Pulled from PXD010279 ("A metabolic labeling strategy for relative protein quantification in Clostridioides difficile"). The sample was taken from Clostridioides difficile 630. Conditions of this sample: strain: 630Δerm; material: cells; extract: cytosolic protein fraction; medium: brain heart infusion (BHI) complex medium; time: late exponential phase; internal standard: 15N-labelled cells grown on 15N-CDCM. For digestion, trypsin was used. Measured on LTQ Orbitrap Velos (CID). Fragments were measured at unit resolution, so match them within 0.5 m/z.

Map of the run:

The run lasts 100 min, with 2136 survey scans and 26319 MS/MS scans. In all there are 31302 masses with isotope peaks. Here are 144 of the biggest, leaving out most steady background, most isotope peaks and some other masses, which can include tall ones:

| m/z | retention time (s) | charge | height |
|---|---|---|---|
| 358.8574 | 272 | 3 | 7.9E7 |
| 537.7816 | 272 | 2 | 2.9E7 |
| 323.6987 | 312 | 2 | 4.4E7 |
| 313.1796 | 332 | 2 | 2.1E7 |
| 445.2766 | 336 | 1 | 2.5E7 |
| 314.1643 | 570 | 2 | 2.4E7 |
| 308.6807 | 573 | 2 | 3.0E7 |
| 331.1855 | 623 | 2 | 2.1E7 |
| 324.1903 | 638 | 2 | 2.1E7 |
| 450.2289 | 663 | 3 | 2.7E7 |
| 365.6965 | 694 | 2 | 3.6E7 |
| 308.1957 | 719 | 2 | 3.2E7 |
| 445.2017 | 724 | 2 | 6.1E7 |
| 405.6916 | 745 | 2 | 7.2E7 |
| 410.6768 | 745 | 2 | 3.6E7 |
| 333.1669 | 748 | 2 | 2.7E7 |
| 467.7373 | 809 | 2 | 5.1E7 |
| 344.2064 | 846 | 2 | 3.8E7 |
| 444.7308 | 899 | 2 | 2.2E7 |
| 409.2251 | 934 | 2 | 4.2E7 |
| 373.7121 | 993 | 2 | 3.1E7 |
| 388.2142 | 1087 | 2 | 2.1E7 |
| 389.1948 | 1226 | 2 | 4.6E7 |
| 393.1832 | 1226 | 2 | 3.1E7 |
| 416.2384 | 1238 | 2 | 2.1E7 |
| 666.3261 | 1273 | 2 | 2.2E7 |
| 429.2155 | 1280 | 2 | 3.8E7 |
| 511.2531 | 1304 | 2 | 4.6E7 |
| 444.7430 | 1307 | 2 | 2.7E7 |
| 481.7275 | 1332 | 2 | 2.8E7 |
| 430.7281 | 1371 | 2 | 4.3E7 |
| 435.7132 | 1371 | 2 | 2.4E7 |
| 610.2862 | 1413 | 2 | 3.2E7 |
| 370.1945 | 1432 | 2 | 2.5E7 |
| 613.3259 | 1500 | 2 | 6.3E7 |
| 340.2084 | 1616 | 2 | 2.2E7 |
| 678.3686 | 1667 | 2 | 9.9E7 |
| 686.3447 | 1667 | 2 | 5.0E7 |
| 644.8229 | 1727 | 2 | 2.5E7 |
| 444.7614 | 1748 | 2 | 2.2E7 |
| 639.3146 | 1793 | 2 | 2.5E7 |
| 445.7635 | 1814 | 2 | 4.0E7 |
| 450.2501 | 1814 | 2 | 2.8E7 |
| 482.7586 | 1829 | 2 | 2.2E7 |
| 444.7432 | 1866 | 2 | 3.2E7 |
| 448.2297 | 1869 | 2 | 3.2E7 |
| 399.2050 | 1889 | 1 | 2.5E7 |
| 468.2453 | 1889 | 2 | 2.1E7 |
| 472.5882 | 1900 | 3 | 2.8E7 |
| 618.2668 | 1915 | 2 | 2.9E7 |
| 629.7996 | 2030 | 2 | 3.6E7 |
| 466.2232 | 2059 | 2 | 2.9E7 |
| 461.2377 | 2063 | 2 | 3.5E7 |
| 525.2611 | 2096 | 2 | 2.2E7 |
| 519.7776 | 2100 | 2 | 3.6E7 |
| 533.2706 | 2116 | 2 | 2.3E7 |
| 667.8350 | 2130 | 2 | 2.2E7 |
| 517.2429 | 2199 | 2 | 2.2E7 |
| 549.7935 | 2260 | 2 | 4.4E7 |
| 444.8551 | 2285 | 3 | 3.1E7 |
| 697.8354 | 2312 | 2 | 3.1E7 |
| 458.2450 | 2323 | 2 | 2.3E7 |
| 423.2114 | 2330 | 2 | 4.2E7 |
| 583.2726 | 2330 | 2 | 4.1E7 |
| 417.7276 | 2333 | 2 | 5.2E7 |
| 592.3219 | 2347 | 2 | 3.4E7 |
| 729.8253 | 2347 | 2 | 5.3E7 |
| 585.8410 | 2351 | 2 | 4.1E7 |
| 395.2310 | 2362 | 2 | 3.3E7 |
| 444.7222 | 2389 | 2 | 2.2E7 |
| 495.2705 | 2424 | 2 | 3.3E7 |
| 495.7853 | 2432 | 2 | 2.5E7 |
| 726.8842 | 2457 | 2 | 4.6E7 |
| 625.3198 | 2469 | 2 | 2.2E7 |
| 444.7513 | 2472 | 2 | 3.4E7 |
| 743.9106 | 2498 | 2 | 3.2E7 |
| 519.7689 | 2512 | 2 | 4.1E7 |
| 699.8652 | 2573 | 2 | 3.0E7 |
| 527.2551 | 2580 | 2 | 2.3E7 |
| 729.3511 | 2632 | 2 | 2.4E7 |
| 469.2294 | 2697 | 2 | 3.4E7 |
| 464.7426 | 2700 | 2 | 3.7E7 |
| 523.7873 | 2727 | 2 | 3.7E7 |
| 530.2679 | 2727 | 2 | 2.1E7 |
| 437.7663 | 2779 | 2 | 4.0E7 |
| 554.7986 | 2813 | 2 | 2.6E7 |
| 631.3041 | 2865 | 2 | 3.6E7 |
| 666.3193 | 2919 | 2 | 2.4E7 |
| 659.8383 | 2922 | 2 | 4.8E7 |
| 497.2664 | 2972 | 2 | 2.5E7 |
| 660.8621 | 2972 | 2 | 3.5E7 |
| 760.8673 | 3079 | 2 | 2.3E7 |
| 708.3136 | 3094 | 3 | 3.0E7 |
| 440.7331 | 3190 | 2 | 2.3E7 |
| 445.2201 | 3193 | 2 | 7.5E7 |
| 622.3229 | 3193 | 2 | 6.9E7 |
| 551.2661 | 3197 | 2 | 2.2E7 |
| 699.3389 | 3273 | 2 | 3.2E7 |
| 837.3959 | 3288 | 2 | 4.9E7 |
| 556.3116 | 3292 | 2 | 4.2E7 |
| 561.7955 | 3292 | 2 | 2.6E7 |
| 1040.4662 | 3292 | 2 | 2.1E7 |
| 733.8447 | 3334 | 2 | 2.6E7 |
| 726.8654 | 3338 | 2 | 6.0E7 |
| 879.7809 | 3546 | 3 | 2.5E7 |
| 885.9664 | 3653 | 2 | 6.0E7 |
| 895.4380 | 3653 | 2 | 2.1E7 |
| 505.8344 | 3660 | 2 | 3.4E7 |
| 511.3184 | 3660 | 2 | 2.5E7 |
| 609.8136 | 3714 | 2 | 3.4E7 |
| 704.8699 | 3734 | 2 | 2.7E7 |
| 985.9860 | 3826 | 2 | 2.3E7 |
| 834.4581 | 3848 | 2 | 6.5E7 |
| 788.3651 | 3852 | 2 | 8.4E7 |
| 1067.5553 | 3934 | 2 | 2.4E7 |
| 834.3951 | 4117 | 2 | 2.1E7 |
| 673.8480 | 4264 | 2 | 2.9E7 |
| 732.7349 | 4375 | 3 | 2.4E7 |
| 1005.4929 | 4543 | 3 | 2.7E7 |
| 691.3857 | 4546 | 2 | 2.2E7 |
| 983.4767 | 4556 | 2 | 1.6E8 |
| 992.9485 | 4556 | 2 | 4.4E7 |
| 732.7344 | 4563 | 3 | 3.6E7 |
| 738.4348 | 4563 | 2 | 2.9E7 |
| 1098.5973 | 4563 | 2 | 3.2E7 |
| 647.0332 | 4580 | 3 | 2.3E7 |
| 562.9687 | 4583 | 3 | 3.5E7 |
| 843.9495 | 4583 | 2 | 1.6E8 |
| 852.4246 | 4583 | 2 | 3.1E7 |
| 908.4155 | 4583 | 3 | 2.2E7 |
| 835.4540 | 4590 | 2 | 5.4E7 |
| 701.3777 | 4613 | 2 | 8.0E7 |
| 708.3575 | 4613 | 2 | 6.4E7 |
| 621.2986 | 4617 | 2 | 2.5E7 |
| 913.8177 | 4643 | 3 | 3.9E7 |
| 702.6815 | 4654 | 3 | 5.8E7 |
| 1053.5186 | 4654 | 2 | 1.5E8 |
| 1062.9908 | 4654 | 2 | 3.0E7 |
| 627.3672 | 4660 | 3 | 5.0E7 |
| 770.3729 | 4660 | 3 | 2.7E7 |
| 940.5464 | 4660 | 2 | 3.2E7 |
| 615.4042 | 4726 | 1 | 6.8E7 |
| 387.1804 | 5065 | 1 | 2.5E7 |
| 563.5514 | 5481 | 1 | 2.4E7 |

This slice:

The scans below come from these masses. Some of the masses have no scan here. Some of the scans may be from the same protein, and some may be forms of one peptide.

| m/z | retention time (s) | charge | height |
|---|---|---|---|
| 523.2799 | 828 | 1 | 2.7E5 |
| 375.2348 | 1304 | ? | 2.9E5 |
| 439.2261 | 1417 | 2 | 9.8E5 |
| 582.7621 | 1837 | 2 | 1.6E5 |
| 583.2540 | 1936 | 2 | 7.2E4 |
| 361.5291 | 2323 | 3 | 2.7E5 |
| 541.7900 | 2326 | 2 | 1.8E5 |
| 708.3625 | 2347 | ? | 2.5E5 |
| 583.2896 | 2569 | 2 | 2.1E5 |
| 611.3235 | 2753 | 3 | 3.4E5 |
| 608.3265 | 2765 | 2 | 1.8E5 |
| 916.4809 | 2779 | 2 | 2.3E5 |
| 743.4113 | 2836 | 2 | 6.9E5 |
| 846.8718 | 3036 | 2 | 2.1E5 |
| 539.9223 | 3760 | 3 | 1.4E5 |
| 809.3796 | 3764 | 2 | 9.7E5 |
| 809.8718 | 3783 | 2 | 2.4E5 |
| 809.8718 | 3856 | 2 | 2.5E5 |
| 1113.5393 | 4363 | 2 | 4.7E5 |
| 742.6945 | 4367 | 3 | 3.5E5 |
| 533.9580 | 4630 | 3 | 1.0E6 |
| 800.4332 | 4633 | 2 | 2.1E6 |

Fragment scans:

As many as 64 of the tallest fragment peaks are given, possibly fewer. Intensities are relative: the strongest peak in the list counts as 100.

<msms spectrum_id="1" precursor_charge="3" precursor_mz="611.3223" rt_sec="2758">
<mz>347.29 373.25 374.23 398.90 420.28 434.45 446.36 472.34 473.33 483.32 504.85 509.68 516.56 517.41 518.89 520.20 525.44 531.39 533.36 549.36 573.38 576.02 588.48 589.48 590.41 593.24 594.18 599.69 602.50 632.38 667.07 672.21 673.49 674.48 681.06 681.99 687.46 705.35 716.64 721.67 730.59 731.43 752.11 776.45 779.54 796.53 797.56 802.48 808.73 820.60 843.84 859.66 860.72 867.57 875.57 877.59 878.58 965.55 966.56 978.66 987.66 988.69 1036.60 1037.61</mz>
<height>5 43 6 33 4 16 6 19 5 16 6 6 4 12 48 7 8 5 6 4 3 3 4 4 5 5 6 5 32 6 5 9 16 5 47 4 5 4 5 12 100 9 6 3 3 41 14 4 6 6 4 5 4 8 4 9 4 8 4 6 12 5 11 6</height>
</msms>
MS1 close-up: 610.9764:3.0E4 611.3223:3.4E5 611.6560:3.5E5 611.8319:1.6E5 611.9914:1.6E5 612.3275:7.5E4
Matched peaks: {"373.25": "y3", "472.34": "y4", "796.53": "y7", "398.90": "y7++", "867.57": "y8", "434.45": "y8++", "965.55": "b10", "483.32": "b10++", "1036.60": "b11", "518.89": "b11++", "681.06": "b14++", "730.59": "b15++", "721.67": "b15-H2O++", "672.21": "b14-H2O++ or b14-NH3++", "374.23": "y3 13C", "473.33": "y4 13C", "797.56": "y7 13C", "966.56": "b10 13C", "1037.61": "b11 13C"}
Best match: IHGIVSN[Deamidated]GGEAPNIVPEK, probability 75%

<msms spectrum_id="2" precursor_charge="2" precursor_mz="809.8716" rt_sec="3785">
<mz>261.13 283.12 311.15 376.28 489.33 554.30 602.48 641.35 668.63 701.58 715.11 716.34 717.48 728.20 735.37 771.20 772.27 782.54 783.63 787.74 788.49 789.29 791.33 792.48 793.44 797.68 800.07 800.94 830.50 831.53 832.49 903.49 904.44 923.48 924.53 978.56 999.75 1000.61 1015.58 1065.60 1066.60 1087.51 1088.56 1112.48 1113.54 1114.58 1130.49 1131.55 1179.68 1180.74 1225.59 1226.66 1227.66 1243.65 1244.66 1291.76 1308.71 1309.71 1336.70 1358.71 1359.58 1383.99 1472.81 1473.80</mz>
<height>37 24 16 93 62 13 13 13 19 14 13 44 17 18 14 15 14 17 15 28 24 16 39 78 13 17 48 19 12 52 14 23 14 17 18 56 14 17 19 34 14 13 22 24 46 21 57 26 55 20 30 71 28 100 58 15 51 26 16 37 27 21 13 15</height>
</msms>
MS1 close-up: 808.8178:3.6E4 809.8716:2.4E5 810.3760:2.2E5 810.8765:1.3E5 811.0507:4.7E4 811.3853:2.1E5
Matched peaks: {"261.13": "y2", "376.28": "y3", "489.33": "y4", "602.48": "y5", "716.34": "y6", "831.53": "y7", "978.56": "y8", "1065.60": "y9", "1179.68": "y10", "1308.71": "y11", "311.15": "b2", "554.30": "b4", "641.35": "b5", "903.49": "b7", "1130.49": "b9", "1243.65": "b10", "1358.71": "b11", "1472.81": "b12", "1112.48": "b9-H2O", "1113.54": "b9-NH3", "1225.59": "b10-H2O", "1226.66": "b10-NH3", "283.12": "a2", "717.48": "y6 13C", "832.49": "y7 13C", "904.44": "b7 13C", "1066.60": "y9 13C", "1114.58": "b9-NH3 13C", "1131.55": "b9 13C", "1180.74": "y10 13C", "1227.66": "b10-NH3 13C", "1244.66": "b10 13C", "1309.71": "y11 13C", "1359.58": "b11 13C", "1473.80": "b12 13C"}
Best match: YFENSFDNIIN[Deamidated]NK, probability 90%; or YFENSFDNIINN[Deamidated]K, probability 10%
Same sequence; the site is what is uncertain.

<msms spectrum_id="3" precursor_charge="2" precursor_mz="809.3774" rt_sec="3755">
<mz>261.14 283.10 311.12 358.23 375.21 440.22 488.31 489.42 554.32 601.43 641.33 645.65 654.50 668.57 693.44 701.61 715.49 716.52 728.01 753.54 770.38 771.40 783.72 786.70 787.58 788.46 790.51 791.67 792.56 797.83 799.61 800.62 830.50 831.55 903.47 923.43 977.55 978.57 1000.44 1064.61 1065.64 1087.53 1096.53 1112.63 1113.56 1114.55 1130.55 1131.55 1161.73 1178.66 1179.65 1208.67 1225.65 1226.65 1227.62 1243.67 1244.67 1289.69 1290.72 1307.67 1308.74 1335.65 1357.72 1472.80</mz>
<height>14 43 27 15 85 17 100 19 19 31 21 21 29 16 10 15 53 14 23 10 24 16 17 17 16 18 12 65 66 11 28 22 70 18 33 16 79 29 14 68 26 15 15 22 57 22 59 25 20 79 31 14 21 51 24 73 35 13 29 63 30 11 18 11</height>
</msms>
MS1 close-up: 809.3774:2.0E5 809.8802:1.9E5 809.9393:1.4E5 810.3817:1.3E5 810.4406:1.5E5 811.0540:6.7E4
Against scan 2, this peptide measures about 0.99 Da lighter. The peaks in common include scan 2's b2, b4, b5, b7, b9, b10 and y2.
Matched peaks: {"261.14": "y2", "375.21": "y3", "488.31": "y4", "601.43": "y5", "715.49": "y6", "830.50": "y7", "977.55": "y8", "1064.61": "y9", "1178.66": "y10", "1307.67": "y11", "654.50": "y11++", "728.01": "y12++", "311.12": "b2", "440.22": "b3", "554.32": "b4", "641.33": "b5", "788.46": "b6", "903.47": "b7", "1130.55": "b9", "1243.67": "b10", "1357.72": "b11", "1289.69": "y11-H2O", "770.38": "b6-H2O", "1000.44": "b8-NH3", "1112.63": "b9-H2O", "1113.56": "b9-NH3", "1225.65": "b10-H2O", "1226.65": "b10-NH3", "283.10": "a2", "358.23": "y3-NH3 or y6++", "716.52": "y6 13C", "831.55": "y7 13C", "978.57": "y8 13C", "1065.64": "y9 13C", "1114.55": "b9-NH3 13C", "1131.55": "b9 13C", "1179.65": "y10 13C", "1227.62": "b10-NH3 13C", "1244.67": "b10 13C", "1308.74": "y11 13C"}
Best match: YFENSFDNIINNK, probability 99%

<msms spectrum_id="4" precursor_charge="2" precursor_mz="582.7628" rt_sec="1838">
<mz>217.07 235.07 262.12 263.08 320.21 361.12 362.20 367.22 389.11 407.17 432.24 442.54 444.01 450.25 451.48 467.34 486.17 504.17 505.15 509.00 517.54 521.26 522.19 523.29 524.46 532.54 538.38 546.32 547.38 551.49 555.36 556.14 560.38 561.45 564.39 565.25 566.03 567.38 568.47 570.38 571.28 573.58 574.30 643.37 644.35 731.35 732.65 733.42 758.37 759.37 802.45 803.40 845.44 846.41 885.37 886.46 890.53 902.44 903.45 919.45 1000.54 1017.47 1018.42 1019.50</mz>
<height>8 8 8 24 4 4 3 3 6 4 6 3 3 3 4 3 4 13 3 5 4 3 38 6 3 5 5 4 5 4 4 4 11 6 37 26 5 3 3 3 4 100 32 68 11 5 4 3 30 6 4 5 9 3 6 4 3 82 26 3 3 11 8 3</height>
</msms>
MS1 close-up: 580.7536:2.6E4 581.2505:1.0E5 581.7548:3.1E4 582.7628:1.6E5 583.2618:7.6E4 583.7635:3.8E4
Matched peaks: {"262.12": "y2", "432.24": "y4", "546.32": "y5", "643.37": "y6", "758.37": "y7", "845.44": "y8", "902.44": "y9", "1017.47": "y10", "263.08": "b2", "320.21": "b3", "407.17": "b4", "522.19": "b5", "389.11": "b4-H2O", "504.17": "b5-H2O", "235.07": "a2", "573.58": "precursor-H2O++", "505.15": "b5-H2O 13C", "523.29": "b5 13C", "644.35": "y6 13C", "759.37": "y7 13C", "846.41": "y8 13C"}
Best match: FDGSDPNGLDK, probability 99%

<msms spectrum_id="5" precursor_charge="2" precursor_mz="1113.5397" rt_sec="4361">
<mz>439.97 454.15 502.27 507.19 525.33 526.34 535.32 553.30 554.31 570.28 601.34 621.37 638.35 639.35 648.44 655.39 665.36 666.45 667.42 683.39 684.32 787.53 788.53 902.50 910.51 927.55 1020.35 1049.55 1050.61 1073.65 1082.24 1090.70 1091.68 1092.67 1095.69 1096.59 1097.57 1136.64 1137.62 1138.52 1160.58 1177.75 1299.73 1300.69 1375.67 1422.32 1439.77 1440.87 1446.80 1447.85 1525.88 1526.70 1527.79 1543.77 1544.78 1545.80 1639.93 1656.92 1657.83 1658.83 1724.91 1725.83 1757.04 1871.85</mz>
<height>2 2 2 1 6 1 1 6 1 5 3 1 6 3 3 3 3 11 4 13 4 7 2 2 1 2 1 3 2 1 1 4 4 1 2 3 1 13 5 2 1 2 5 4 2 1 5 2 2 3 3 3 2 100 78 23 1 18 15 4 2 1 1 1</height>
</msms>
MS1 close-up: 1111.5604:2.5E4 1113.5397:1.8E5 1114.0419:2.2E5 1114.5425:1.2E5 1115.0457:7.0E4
Matched peaks: {"502.27": "y5", "601.34": "y6", "787.53": "y8", "902.50": "y9", "1049.55": "y10", "525.33": "y10++", "1136.64": "y11", "1299.73": "y12", "1446.80": "y13", "1543.77": "y14", "1656.92": "y15", "570.28": "b6", "683.39": "b7", "927.55": "b9", "1090.70": "b10", "1439.77": "b13", "1724.91": "b16", "1525.88": "y14-H2O", "1526.70": "y14-NH3", "553.30": "b6-NH3", "665.36": "b7-H2O", "666.45": "b7-NH3", "1073.65": "b10-NH3", "655.39": "a7", "554.31": "b6-NH3 13C", "667.42": "b7-NH3 13C", "684.32": "b7 13C", "788.53": "y8 13C", "1050.61": "y10 13C", "1137.62": "y11 13C", "1300.69": "y12 13C", "1440.87": "b13 13C", "1447.85": "y13 13C", "1527.79": "y14-NH3 13C", "1544.78": "y14 13C", "1657.83": "y15 13C", "1725.83": "b16 13C"}
Best match: LGGENVLPFYSFDGEVGNSPK, probability 99%

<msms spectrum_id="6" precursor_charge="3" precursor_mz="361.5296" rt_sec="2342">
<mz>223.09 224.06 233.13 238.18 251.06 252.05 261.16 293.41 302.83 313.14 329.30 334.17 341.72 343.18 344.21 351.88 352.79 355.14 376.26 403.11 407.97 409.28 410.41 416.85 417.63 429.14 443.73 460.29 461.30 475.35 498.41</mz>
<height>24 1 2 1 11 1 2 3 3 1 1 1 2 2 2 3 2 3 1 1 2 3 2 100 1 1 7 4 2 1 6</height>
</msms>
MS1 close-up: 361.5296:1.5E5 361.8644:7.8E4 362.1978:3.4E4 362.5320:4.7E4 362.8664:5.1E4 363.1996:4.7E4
Matched peaks: {"302.83": "y5++", "416.85": "y7++", "498.41": "y8++", "251.06": "b2", "233.13": "b2-H2O", "223.09": "a2"}
Best match: SYLDEVTKK, probability 99%

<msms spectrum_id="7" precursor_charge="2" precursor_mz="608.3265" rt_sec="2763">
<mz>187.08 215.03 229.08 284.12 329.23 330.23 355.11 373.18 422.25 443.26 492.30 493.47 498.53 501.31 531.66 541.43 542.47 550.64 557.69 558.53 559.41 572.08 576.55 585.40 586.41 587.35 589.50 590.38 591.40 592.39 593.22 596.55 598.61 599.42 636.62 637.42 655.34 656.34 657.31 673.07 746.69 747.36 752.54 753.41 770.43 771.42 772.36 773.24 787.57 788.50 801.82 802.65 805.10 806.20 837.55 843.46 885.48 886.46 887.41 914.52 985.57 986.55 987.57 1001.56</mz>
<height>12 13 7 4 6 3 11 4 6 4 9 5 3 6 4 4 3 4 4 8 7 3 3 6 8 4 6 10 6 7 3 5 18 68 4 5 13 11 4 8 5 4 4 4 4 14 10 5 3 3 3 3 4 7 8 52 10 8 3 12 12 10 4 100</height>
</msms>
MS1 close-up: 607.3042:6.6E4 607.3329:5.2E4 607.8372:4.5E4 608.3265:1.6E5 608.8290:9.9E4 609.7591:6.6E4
Matched peaks: {"843.46": "y7", "914.52": "y8", "1001.56": "y9", "215.03": "b2", "373.18": "b4", "585.40": "b6", "492.30": "y9-H2O++", "284.12": "b3-H2O", "355.11": "b4-H2O", "187.08": "a2", "599.42": "precursor-H2O++"}
Best match: TLSAPDELIEK, probability 99%

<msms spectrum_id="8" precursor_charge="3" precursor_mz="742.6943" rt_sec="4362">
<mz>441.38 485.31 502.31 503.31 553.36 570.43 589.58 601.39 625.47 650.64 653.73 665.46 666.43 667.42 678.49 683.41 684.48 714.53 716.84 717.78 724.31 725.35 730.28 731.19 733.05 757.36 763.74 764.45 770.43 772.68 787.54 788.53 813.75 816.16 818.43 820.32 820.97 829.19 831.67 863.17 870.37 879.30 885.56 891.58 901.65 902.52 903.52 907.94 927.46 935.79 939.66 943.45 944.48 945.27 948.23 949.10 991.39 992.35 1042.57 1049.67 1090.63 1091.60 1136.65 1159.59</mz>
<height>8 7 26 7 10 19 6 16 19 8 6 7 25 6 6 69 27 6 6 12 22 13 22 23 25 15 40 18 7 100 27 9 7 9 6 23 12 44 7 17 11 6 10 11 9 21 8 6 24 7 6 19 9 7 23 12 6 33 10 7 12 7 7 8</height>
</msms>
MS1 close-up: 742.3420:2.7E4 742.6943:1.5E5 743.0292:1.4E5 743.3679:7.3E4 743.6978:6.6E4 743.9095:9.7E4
The same neutral mass as scan 5, at another charge and at about the same time. Shared peaks include that scan's b9, b10, y5, y6, y8, y9, y10 and y11.
Matched peaks: {"502.31": "y5", "601.39": "y6", "730.28": "y7", "787.54": "y8", "902.52": "y9", "1049.67": "y10", "1136.65": "y11", "650.64": "y12++", "724.31": "y13++", "772.68": "y14++", "829.19": "y15++", "935.79": "y17++", "570.43": "b6", "683.41": "b7", "927.46": "b9", "1090.63": "b10", "589.58": "b11++", "863.17": "b16++", "891.58": "b17++", "992.35": "b19++", "485.31": "y5-NH3", "770.43": "y8-NH3", "553.36": "b6-NH3", "665.46": "b7-H2O", "666.43": "b7-NH3", "1159.59": "b11-H2O", "939.66": "b18-H2O++", "503.31": "y5 13C", "667.42": "b7-NH3 13C", "684.48": "b7 13C", "788.53": "y8 13C", "903.52": "y9 13C", "1091.60": "b10 13C"}
Best match: LGGENVLPFYSFDGEVGNSPK, probability 99%

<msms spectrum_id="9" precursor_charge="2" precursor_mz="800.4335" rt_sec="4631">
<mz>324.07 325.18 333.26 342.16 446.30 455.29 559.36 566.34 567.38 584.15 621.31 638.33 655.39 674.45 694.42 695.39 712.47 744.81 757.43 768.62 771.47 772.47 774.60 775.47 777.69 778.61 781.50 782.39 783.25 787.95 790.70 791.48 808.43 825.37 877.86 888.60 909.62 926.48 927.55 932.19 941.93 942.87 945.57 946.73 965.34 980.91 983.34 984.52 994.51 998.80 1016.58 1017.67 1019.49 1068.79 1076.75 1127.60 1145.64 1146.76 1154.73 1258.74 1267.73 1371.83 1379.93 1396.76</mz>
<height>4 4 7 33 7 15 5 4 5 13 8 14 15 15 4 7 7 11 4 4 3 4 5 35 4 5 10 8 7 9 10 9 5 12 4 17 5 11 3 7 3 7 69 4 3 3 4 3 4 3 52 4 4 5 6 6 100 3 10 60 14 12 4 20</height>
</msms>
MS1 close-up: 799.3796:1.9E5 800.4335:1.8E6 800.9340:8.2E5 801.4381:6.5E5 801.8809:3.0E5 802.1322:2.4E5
Matched peaks: {"333.26": "y3", "446.30": "y4", "559.36": "y5", "674.45": "y6", "775.47": "y7", "888.60": "y8", "945.57": "y9", "1016.58": "y10", "1145.64": "y11", "1258.74": "y12", "1371.83": "y13", "342.16": "b3", "455.29": "b4", "584.15": "b5", "655.39": "b6", "712.47": "b7", "825.37": "b8", "926.48": "b9", "1154.73": "b11", "1267.73": "b12", "1396.76": "b13", "757.43": "y7-H2O", "1127.60": "y11-H2O", "325.18": "b3-NH3", "566.34": "b5-H2O", "567.38": "b5-NH3", "638.33": "b6-NH3", "694.42": "b7-H2O", "695.39": "b7-NH3", "808.43": "b8-NH3", "909.62": "b9-NH3", "946.73": "y9 13C", "1017.67": "y10 13C", "1146.76": "y11 13C"}
Best match: NNLIEAGITDILEGK, probability 99%

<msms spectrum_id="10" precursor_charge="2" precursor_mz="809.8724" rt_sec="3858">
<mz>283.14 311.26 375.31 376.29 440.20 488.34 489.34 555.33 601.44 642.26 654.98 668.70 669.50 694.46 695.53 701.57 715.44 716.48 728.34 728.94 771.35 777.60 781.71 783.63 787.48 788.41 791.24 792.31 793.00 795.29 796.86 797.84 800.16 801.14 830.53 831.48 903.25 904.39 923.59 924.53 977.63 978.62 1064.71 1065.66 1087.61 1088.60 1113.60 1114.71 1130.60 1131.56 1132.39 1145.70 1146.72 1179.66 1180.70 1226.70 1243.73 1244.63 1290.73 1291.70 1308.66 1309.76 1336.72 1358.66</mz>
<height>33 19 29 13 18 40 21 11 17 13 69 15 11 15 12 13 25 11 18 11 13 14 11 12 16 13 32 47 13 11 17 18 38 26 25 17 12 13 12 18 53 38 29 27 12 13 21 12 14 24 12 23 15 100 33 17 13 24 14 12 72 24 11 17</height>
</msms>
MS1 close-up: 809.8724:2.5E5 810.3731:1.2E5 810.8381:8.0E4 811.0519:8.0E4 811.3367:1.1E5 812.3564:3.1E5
The same precursor as scan 2. A modification may sit on another residue here, which would move the fragments between the two sites. Shared peaks include that scan's b2, b11, y10 and y11.
Matched peaks: {"375.31": "y3", "488.34": "y4", "601.44": "y5", "715.44": "y6", "830.53": "y7", "977.63": "y8", "1064.71": "y9", "1179.66": "y10", "1308.66": "y11", "654.98": "y11++", "311.26": "b2", "440.20": "b3", "555.33": "b4", "642.26": "b5", "904.39": "b7", "1131.56": "b9", "1244.63": "b10", "1358.66": "b11", "1290.73": "y11-H2O", "771.35": "b6-H2O", "1113.60": "b9-H2O", "1226.70": "b10-H2O", "283.14": "a2", "716.48": "y6 13C", "831.48": "y7 13C", "978.62": "y8 13C", "1114.71": "b9-H2O 13C", "1132.39": "b9 13C", "1180.70": "y10 13C", "1309.76": "y11 13C"}
Best match: YFEN[Deamidated]SFDNIINNK, probability 90%; or YFENSFDN[Deamidated]IINNK, probability 10%
Same sequence; the site is what is uncertain.

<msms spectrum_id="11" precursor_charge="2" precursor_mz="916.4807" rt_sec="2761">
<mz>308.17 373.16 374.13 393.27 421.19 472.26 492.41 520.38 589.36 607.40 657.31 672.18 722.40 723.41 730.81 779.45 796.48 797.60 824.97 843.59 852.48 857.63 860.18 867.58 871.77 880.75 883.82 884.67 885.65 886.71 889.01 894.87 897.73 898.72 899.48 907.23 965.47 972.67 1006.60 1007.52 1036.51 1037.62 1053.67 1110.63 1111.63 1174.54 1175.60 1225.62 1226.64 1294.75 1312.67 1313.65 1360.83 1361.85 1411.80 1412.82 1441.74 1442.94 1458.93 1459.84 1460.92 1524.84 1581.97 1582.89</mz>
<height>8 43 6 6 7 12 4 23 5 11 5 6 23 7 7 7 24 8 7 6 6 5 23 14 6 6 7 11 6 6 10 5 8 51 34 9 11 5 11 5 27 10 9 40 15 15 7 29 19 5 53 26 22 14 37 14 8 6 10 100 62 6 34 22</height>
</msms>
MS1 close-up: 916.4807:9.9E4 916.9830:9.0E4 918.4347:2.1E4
Matched peaks: {"373.16": "y3", "472.26": "y4", "796.48": "y7", "867.58": "y8", "1053.67": "y10", "1110.63": "y11", "1225.62": "y12", "1312.67": "y13", "1411.80": "y14", "1524.84": "y15", "1581.97": "y16", "860.18": "y17++", "308.17": "b3", "421.19": "b4", "520.38": "b5", "607.40": "b6", "722.40": "b7", "965.47": "b10", "1036.51": "b11", "1360.83": "b14", "1459.84": "b15", "843.59": "b17++", "1294.75": "y13-H2O", "589.36": "b6-H2O", "1441.74": "b15-H2O", "393.27": "a4", "492.41": "a5", "374.13": "y3 13C", "723.41": "b7 13C", "797.60": "y7 13C", "1037.62": "b11 13C", "1111.63": "y11 13C", "1226.64": "y12 13C", "1313.65": "y13 13C", "1361.85": "b14 13C", "1412.82": "y14 13C", "1442.94": "b15-H2O 13C", "1460.92": "b15 13C", "1582.89": "y16 13C"}
Best match: IHGIVSN[Deamidated]GGEAPNIVPEK, probability 99%

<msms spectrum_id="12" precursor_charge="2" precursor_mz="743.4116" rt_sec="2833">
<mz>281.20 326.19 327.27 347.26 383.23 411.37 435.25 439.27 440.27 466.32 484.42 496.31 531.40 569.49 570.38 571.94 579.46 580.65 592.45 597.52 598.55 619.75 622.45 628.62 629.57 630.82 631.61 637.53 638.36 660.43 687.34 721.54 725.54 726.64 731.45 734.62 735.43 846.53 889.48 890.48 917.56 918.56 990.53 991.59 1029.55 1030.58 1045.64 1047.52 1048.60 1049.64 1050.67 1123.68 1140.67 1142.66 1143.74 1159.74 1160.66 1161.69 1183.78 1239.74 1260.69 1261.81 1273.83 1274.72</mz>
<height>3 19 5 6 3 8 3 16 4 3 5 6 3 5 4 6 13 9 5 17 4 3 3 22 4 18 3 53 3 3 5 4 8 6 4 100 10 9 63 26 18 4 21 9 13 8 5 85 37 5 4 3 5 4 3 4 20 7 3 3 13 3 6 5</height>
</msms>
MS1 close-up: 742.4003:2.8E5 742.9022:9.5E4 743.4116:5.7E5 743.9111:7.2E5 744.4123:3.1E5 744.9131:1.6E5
Matched peaks: {"592.45": "y6", "889.48": "y9", "990.53": "y10", "1047.52": "y11", "1160.66": "y12", "1273.83": "y13", "637.53": "y13++", "326.19": "b3", "439.27": "b4", "496.31": "b5", "597.52": "b6", "1029.55": "y11-H2O", "1142.66": "y12-H2O", "628.62": "y13-H2O++", "579.46": "b6-H2O", "411.37": "a4", "569.49": "a6", "734.62": "precursor-H2O++", "440.27": "b4 13C", "598.55": "b6 13C", "890.48": "y9 13C", "991.59": "y10 13C", "1048.60": "y11 13C", "1143.74": "y12-H2O 13C", "1161.69": "y12 13C", "1274.72": "y13 13C"}
Best match: IVLIGTPAEETTGGK, probability 99%

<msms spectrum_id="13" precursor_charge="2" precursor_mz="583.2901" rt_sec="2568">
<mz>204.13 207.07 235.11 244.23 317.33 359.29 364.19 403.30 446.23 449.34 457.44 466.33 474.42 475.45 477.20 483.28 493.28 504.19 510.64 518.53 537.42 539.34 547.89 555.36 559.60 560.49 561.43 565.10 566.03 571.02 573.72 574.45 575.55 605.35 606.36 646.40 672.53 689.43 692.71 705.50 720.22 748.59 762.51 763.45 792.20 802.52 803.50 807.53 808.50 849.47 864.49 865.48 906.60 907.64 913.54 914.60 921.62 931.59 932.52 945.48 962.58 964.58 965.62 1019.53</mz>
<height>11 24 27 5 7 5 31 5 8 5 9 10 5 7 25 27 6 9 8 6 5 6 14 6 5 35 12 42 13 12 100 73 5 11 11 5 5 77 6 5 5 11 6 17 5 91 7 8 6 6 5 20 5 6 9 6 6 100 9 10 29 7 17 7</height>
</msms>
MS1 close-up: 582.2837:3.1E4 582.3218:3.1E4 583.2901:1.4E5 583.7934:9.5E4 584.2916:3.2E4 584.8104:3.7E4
Matched peaks: {"204.13": "y2", "317.33": "y3", "446.23": "y4", "560.49": "y5", "689.43": "y6", "802.52": "y7", "931.59": "y8", "466.33": "y8++", "547.89": "y9++", "235.11": "b2", "364.19": "b3", "477.20": "b4", "606.36": "b5", "849.47": "b7", "962.58": "b8", "1019.53": "b9", "913.54": "y8-H2O", "457.44": "y8-H2O++", "945.48": "b8-NH3", "207.07": "a2", "449.34": "a4", "574.45": "precursor-H2O++", "561.43": "y5 13C", "803.50": "y7 13C", "932.52": "y8 13C"}
Best match: AYEIENELGK, probability 99%

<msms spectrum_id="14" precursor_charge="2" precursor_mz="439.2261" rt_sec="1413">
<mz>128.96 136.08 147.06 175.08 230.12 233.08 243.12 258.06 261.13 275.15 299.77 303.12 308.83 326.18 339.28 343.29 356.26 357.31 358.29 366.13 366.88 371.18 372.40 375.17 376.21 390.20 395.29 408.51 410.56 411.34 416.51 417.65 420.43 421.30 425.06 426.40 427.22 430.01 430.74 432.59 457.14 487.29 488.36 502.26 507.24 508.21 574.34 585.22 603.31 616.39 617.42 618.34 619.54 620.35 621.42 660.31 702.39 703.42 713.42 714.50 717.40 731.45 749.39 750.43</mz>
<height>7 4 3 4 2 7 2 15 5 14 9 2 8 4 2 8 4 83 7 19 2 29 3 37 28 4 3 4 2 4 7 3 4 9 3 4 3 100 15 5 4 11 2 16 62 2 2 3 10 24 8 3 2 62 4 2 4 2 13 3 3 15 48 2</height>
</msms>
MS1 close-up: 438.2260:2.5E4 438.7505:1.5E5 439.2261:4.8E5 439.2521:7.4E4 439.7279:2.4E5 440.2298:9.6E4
Matched peaks: {"147.06": "y1", "275.15": "y3", "376.21": "y4", "507.24": "y5", "620.35": "y6", "749.39": "y7", "375.17": "y7++", "258.06": "b3", "371.18": "b4", "502.26": "b5", "603.31": "b6", "660.31": "b7", "585.22": "b6-H2O", "713.42": "b8-H2O", "230.12": "a3", "731.45": "b8 or y7-H2O", "430.01": "precursor-H2O++", "508.21": "y5 13C", "621.42": "y6 13C", "714.50": "b8-H2O 13C", "750.43": "y7 13C"}
Best match: GAELMTGAK, probability 99%

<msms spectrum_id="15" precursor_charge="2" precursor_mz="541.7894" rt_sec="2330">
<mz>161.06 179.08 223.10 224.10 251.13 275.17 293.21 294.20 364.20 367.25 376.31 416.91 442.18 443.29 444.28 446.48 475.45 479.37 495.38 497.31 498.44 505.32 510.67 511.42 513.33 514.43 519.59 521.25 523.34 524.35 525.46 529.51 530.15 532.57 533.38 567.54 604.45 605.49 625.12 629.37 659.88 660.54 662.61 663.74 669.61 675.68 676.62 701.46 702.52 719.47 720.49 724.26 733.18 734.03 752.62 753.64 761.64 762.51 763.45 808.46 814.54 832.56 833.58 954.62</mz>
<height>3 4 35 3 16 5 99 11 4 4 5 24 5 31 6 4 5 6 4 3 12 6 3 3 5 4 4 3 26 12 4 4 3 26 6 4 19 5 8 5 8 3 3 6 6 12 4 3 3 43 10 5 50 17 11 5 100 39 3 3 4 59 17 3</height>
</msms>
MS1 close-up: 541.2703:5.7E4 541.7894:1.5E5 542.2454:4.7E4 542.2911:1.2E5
The same neutral mass as scan 6, at another charge and at about the same time. Shared peaks include scan 6's b2, y7++ and y8++.
Matched peaks: {"275.17": "y2", "376.31": "y3", "475.45": "y4", "604.45": "y5", "719.47": "y6", "832.56": "y7", "416.91": "y7++", "498.44": "y8++", "251.13": "b2", "364.20": "b3", "479.37": "b4", "808.46": "b7", "701.46": "y6-H2O", "814.54": "y7-H2O", "223.10": "a2", "605.49": "y5 13C", "720.49": "y6 13C", "833.58": "y7 13C"}
Best match: SYLDEVTKK, probability 99%

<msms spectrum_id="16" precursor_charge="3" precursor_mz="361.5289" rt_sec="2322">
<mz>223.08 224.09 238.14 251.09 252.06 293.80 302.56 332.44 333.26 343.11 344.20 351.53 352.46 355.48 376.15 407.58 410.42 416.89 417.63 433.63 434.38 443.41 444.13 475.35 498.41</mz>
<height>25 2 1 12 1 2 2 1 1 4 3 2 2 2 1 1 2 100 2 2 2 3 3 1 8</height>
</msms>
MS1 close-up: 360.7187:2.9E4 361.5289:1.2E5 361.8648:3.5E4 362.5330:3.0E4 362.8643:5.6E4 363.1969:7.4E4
Same neutral mass as scan 15, in a different charge state and at about the same time. The peaks in common include scan 15's b2, y7++ and y8++.
Matched peaks: {"416.89": "y7++", "498.41": "y8++", "251.09": "b2", "223.08": "a2"}
Best match: SYLDEVTKK, probability 99%

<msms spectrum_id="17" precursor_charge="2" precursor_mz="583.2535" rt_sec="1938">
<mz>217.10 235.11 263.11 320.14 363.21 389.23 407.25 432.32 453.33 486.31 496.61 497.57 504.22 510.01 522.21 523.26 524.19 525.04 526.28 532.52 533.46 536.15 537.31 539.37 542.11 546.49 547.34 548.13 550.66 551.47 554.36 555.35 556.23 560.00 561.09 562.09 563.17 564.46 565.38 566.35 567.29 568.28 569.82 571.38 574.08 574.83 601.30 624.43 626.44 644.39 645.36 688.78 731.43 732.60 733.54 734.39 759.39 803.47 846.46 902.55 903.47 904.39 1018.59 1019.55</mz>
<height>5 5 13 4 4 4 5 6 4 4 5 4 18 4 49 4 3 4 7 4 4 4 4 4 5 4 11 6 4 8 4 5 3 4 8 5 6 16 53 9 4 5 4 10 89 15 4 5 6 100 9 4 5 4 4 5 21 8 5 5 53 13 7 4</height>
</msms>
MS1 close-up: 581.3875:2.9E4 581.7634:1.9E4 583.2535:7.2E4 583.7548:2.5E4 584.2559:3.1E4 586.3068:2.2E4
Compared with scan 4, this peptide measures about 0.98 Da heavier. The peaks in common include scan 4's b2, b3, b4, b5 and y4.
Matched peaks: {"432.32": "y4", "547.34": "y5", "644.39": "y6", "759.39": "y7", "846.46": "y8", "903.47": "y9", "263.11": "b2", "320.14": "b3", "407.25": "b4", "522.21": "b5", "734.39": "b7", "626.44": "y6-H2O", "389.23": "b4-H2O", "504.22": "b5-H2O", "601.30": "b6-H2O", "235.11": "a2", "574.08": "precursor-H2O++", "523.26": "b5 13C", "645.36": "y6 13C"}
Best match: FDGSDPN[Deamidated]GLDK, probability 98%

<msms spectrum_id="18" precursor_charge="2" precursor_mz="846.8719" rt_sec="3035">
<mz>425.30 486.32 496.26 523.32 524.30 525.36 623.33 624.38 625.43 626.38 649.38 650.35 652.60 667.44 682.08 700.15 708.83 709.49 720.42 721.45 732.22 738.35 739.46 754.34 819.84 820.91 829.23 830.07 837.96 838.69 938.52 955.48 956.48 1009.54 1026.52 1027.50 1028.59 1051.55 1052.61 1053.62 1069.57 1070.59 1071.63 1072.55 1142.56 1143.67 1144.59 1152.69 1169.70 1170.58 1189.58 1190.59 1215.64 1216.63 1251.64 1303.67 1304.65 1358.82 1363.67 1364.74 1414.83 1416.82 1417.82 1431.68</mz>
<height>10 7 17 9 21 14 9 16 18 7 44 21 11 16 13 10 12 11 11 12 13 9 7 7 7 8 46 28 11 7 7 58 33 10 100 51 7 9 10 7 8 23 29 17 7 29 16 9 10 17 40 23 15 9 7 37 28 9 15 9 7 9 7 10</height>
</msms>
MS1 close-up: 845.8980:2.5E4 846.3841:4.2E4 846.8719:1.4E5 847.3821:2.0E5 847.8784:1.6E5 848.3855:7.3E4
Matched peaks: {"425.30": "y3", "496.26": "y4", "625.43": "y5", "754.34": "y6", "955.48": "y8", "1026.52": "y9", "1189.58": "y10", "1303.67": "y11", "652.60": "y11++", "1416.82": "y12", "708.83": "y12++", "667.44": "b5", "738.35": "b6", "1431.68": "b12", "938.52": "y8-NH3", "486.32": "b4-H2O", "649.38": "b5-H2O", "720.42": "b6-H2O", "721.45": "b6-NH3", "1051.55": "b9-NH3", "1251.64": "b11-NH3", "1414.83": "b12-NH3", "837.96": "precursor-H2O++", "626.38": "y5 13C", "956.48": "y8 13C", "1027.50": "y9 13C", "1190.59": "y10 13C", "1304.65": "y11 13C", "1417.82": "y12 13C"}
Best match: EFLNYANSEEAYDK, probability 99%

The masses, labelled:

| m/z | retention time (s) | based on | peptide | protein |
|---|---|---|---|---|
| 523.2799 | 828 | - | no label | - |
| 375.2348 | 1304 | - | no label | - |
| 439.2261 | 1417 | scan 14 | GAELMTGAK | Peptidase M20 domain-containing protein 2 (Q184T6) |
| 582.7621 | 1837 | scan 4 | FDGSDPNGLDK | Bifunctional carbon monoxide dehydrogenase/acetyl-CoA synthase, subunit delta (Q189S1) |
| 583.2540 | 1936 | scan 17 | FDGSDPN[Deamidated]GLDK | Bifunctional carbon monoxide dehydrogenase/acetyl-CoA synthase, subunit delta (Q189S1) |
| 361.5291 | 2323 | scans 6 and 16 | SYLDEVTKK | Peptidase M20 domain-containing protein 2 (Q184T6) |
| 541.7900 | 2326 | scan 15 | SYLDEVTKK | Peptidase M20 domain-containing protein 2 (Q184T6) |
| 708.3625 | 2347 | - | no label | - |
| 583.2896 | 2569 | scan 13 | AYEIENELGK | Peptidase M20 domain-containing protein 2 (Q184T6) |
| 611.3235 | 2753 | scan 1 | IHGIVSN[Deamidated]GGEAPNIVPEK (uncertain) | Peptidase M20 domain-containing protein 2 (Q184T6), if the peptide is right |
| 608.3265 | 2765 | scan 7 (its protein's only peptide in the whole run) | TLSAPDELIEK | Phage integrase (Q18A96) (rests on one peptide) |
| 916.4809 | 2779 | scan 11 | IHGIVSN[Deamidated]GGEAPNIVPEK | Peptidase M20 domain-containing protein 2 (Q184T6) |
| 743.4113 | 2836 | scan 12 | IVLIGTPAEETTGGK | Peptidase M20 domain-containing protein 2 (Q184T6) |
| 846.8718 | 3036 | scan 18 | EFLNYANSEEAYDK | Peptidase M20 domain-containing protein 2 (Q184T6) |
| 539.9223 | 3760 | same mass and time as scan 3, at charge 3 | YFENSFDNIINNK | Peptidase M20 domain-containing protein 2 (Q184T6) |
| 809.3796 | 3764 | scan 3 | YFENSFDNIINNK | Peptidase M20 domain-containing protein 2 (Q184T6) |
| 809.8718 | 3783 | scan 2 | YFENSFDNIIN[Deamidated]NK (site uncertain) | Peptidase M20 domain-containing protein 2 (Q184T6) |
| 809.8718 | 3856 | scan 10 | YFEN[Deamidated]SFDNIINNK (site uncertain) | Peptidase M20 domain-containing protein 2 (Q184T6) |
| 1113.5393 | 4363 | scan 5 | LGGENVLPFYSFDGEVGNSPK | Bifunctional carbon monoxide dehydrogenase/acetyl-CoA synthase, subunit delta (Q189S1) |
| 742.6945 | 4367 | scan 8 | LGGENVLPFYSFDGEVGNSPK | Bifunctional carbon monoxide dehydrogenase/acetyl-CoA synthase, subunit delta (Q189S1) |
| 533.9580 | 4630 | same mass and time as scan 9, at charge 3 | NNLIEAGITDILEGK | Peptidase M20 domain-containing protein 2 (Q184T6) |
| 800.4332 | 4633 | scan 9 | NNLIEAGITDILEGK | Peptidase M20 domain-containing protein 2 (Q184T6) |

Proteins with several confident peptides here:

- Scans 2, 3, 6, 9, 10, 11, 12, 13, 14, 15, 16 and 18: 8 peptides of Peptidase M20 domain-containing protein 2 (CD630_30990, Q184T6). These scans cover residues 9-18, 127-141, 222-239, 252-260, 267-275, 280-292, 300-314 and 351-364 of its 395 residues. Scan 1 may belong here too.
- Scans 4, 5, 8 and 17: 2 peptides of Bifunctional carbon monoxide dehydrogenase/acetyl-CoA synthase, subunit delta (CD630_07250, Q189S1). These scans cover residues 28-48 and 96-106 of its 314 residues.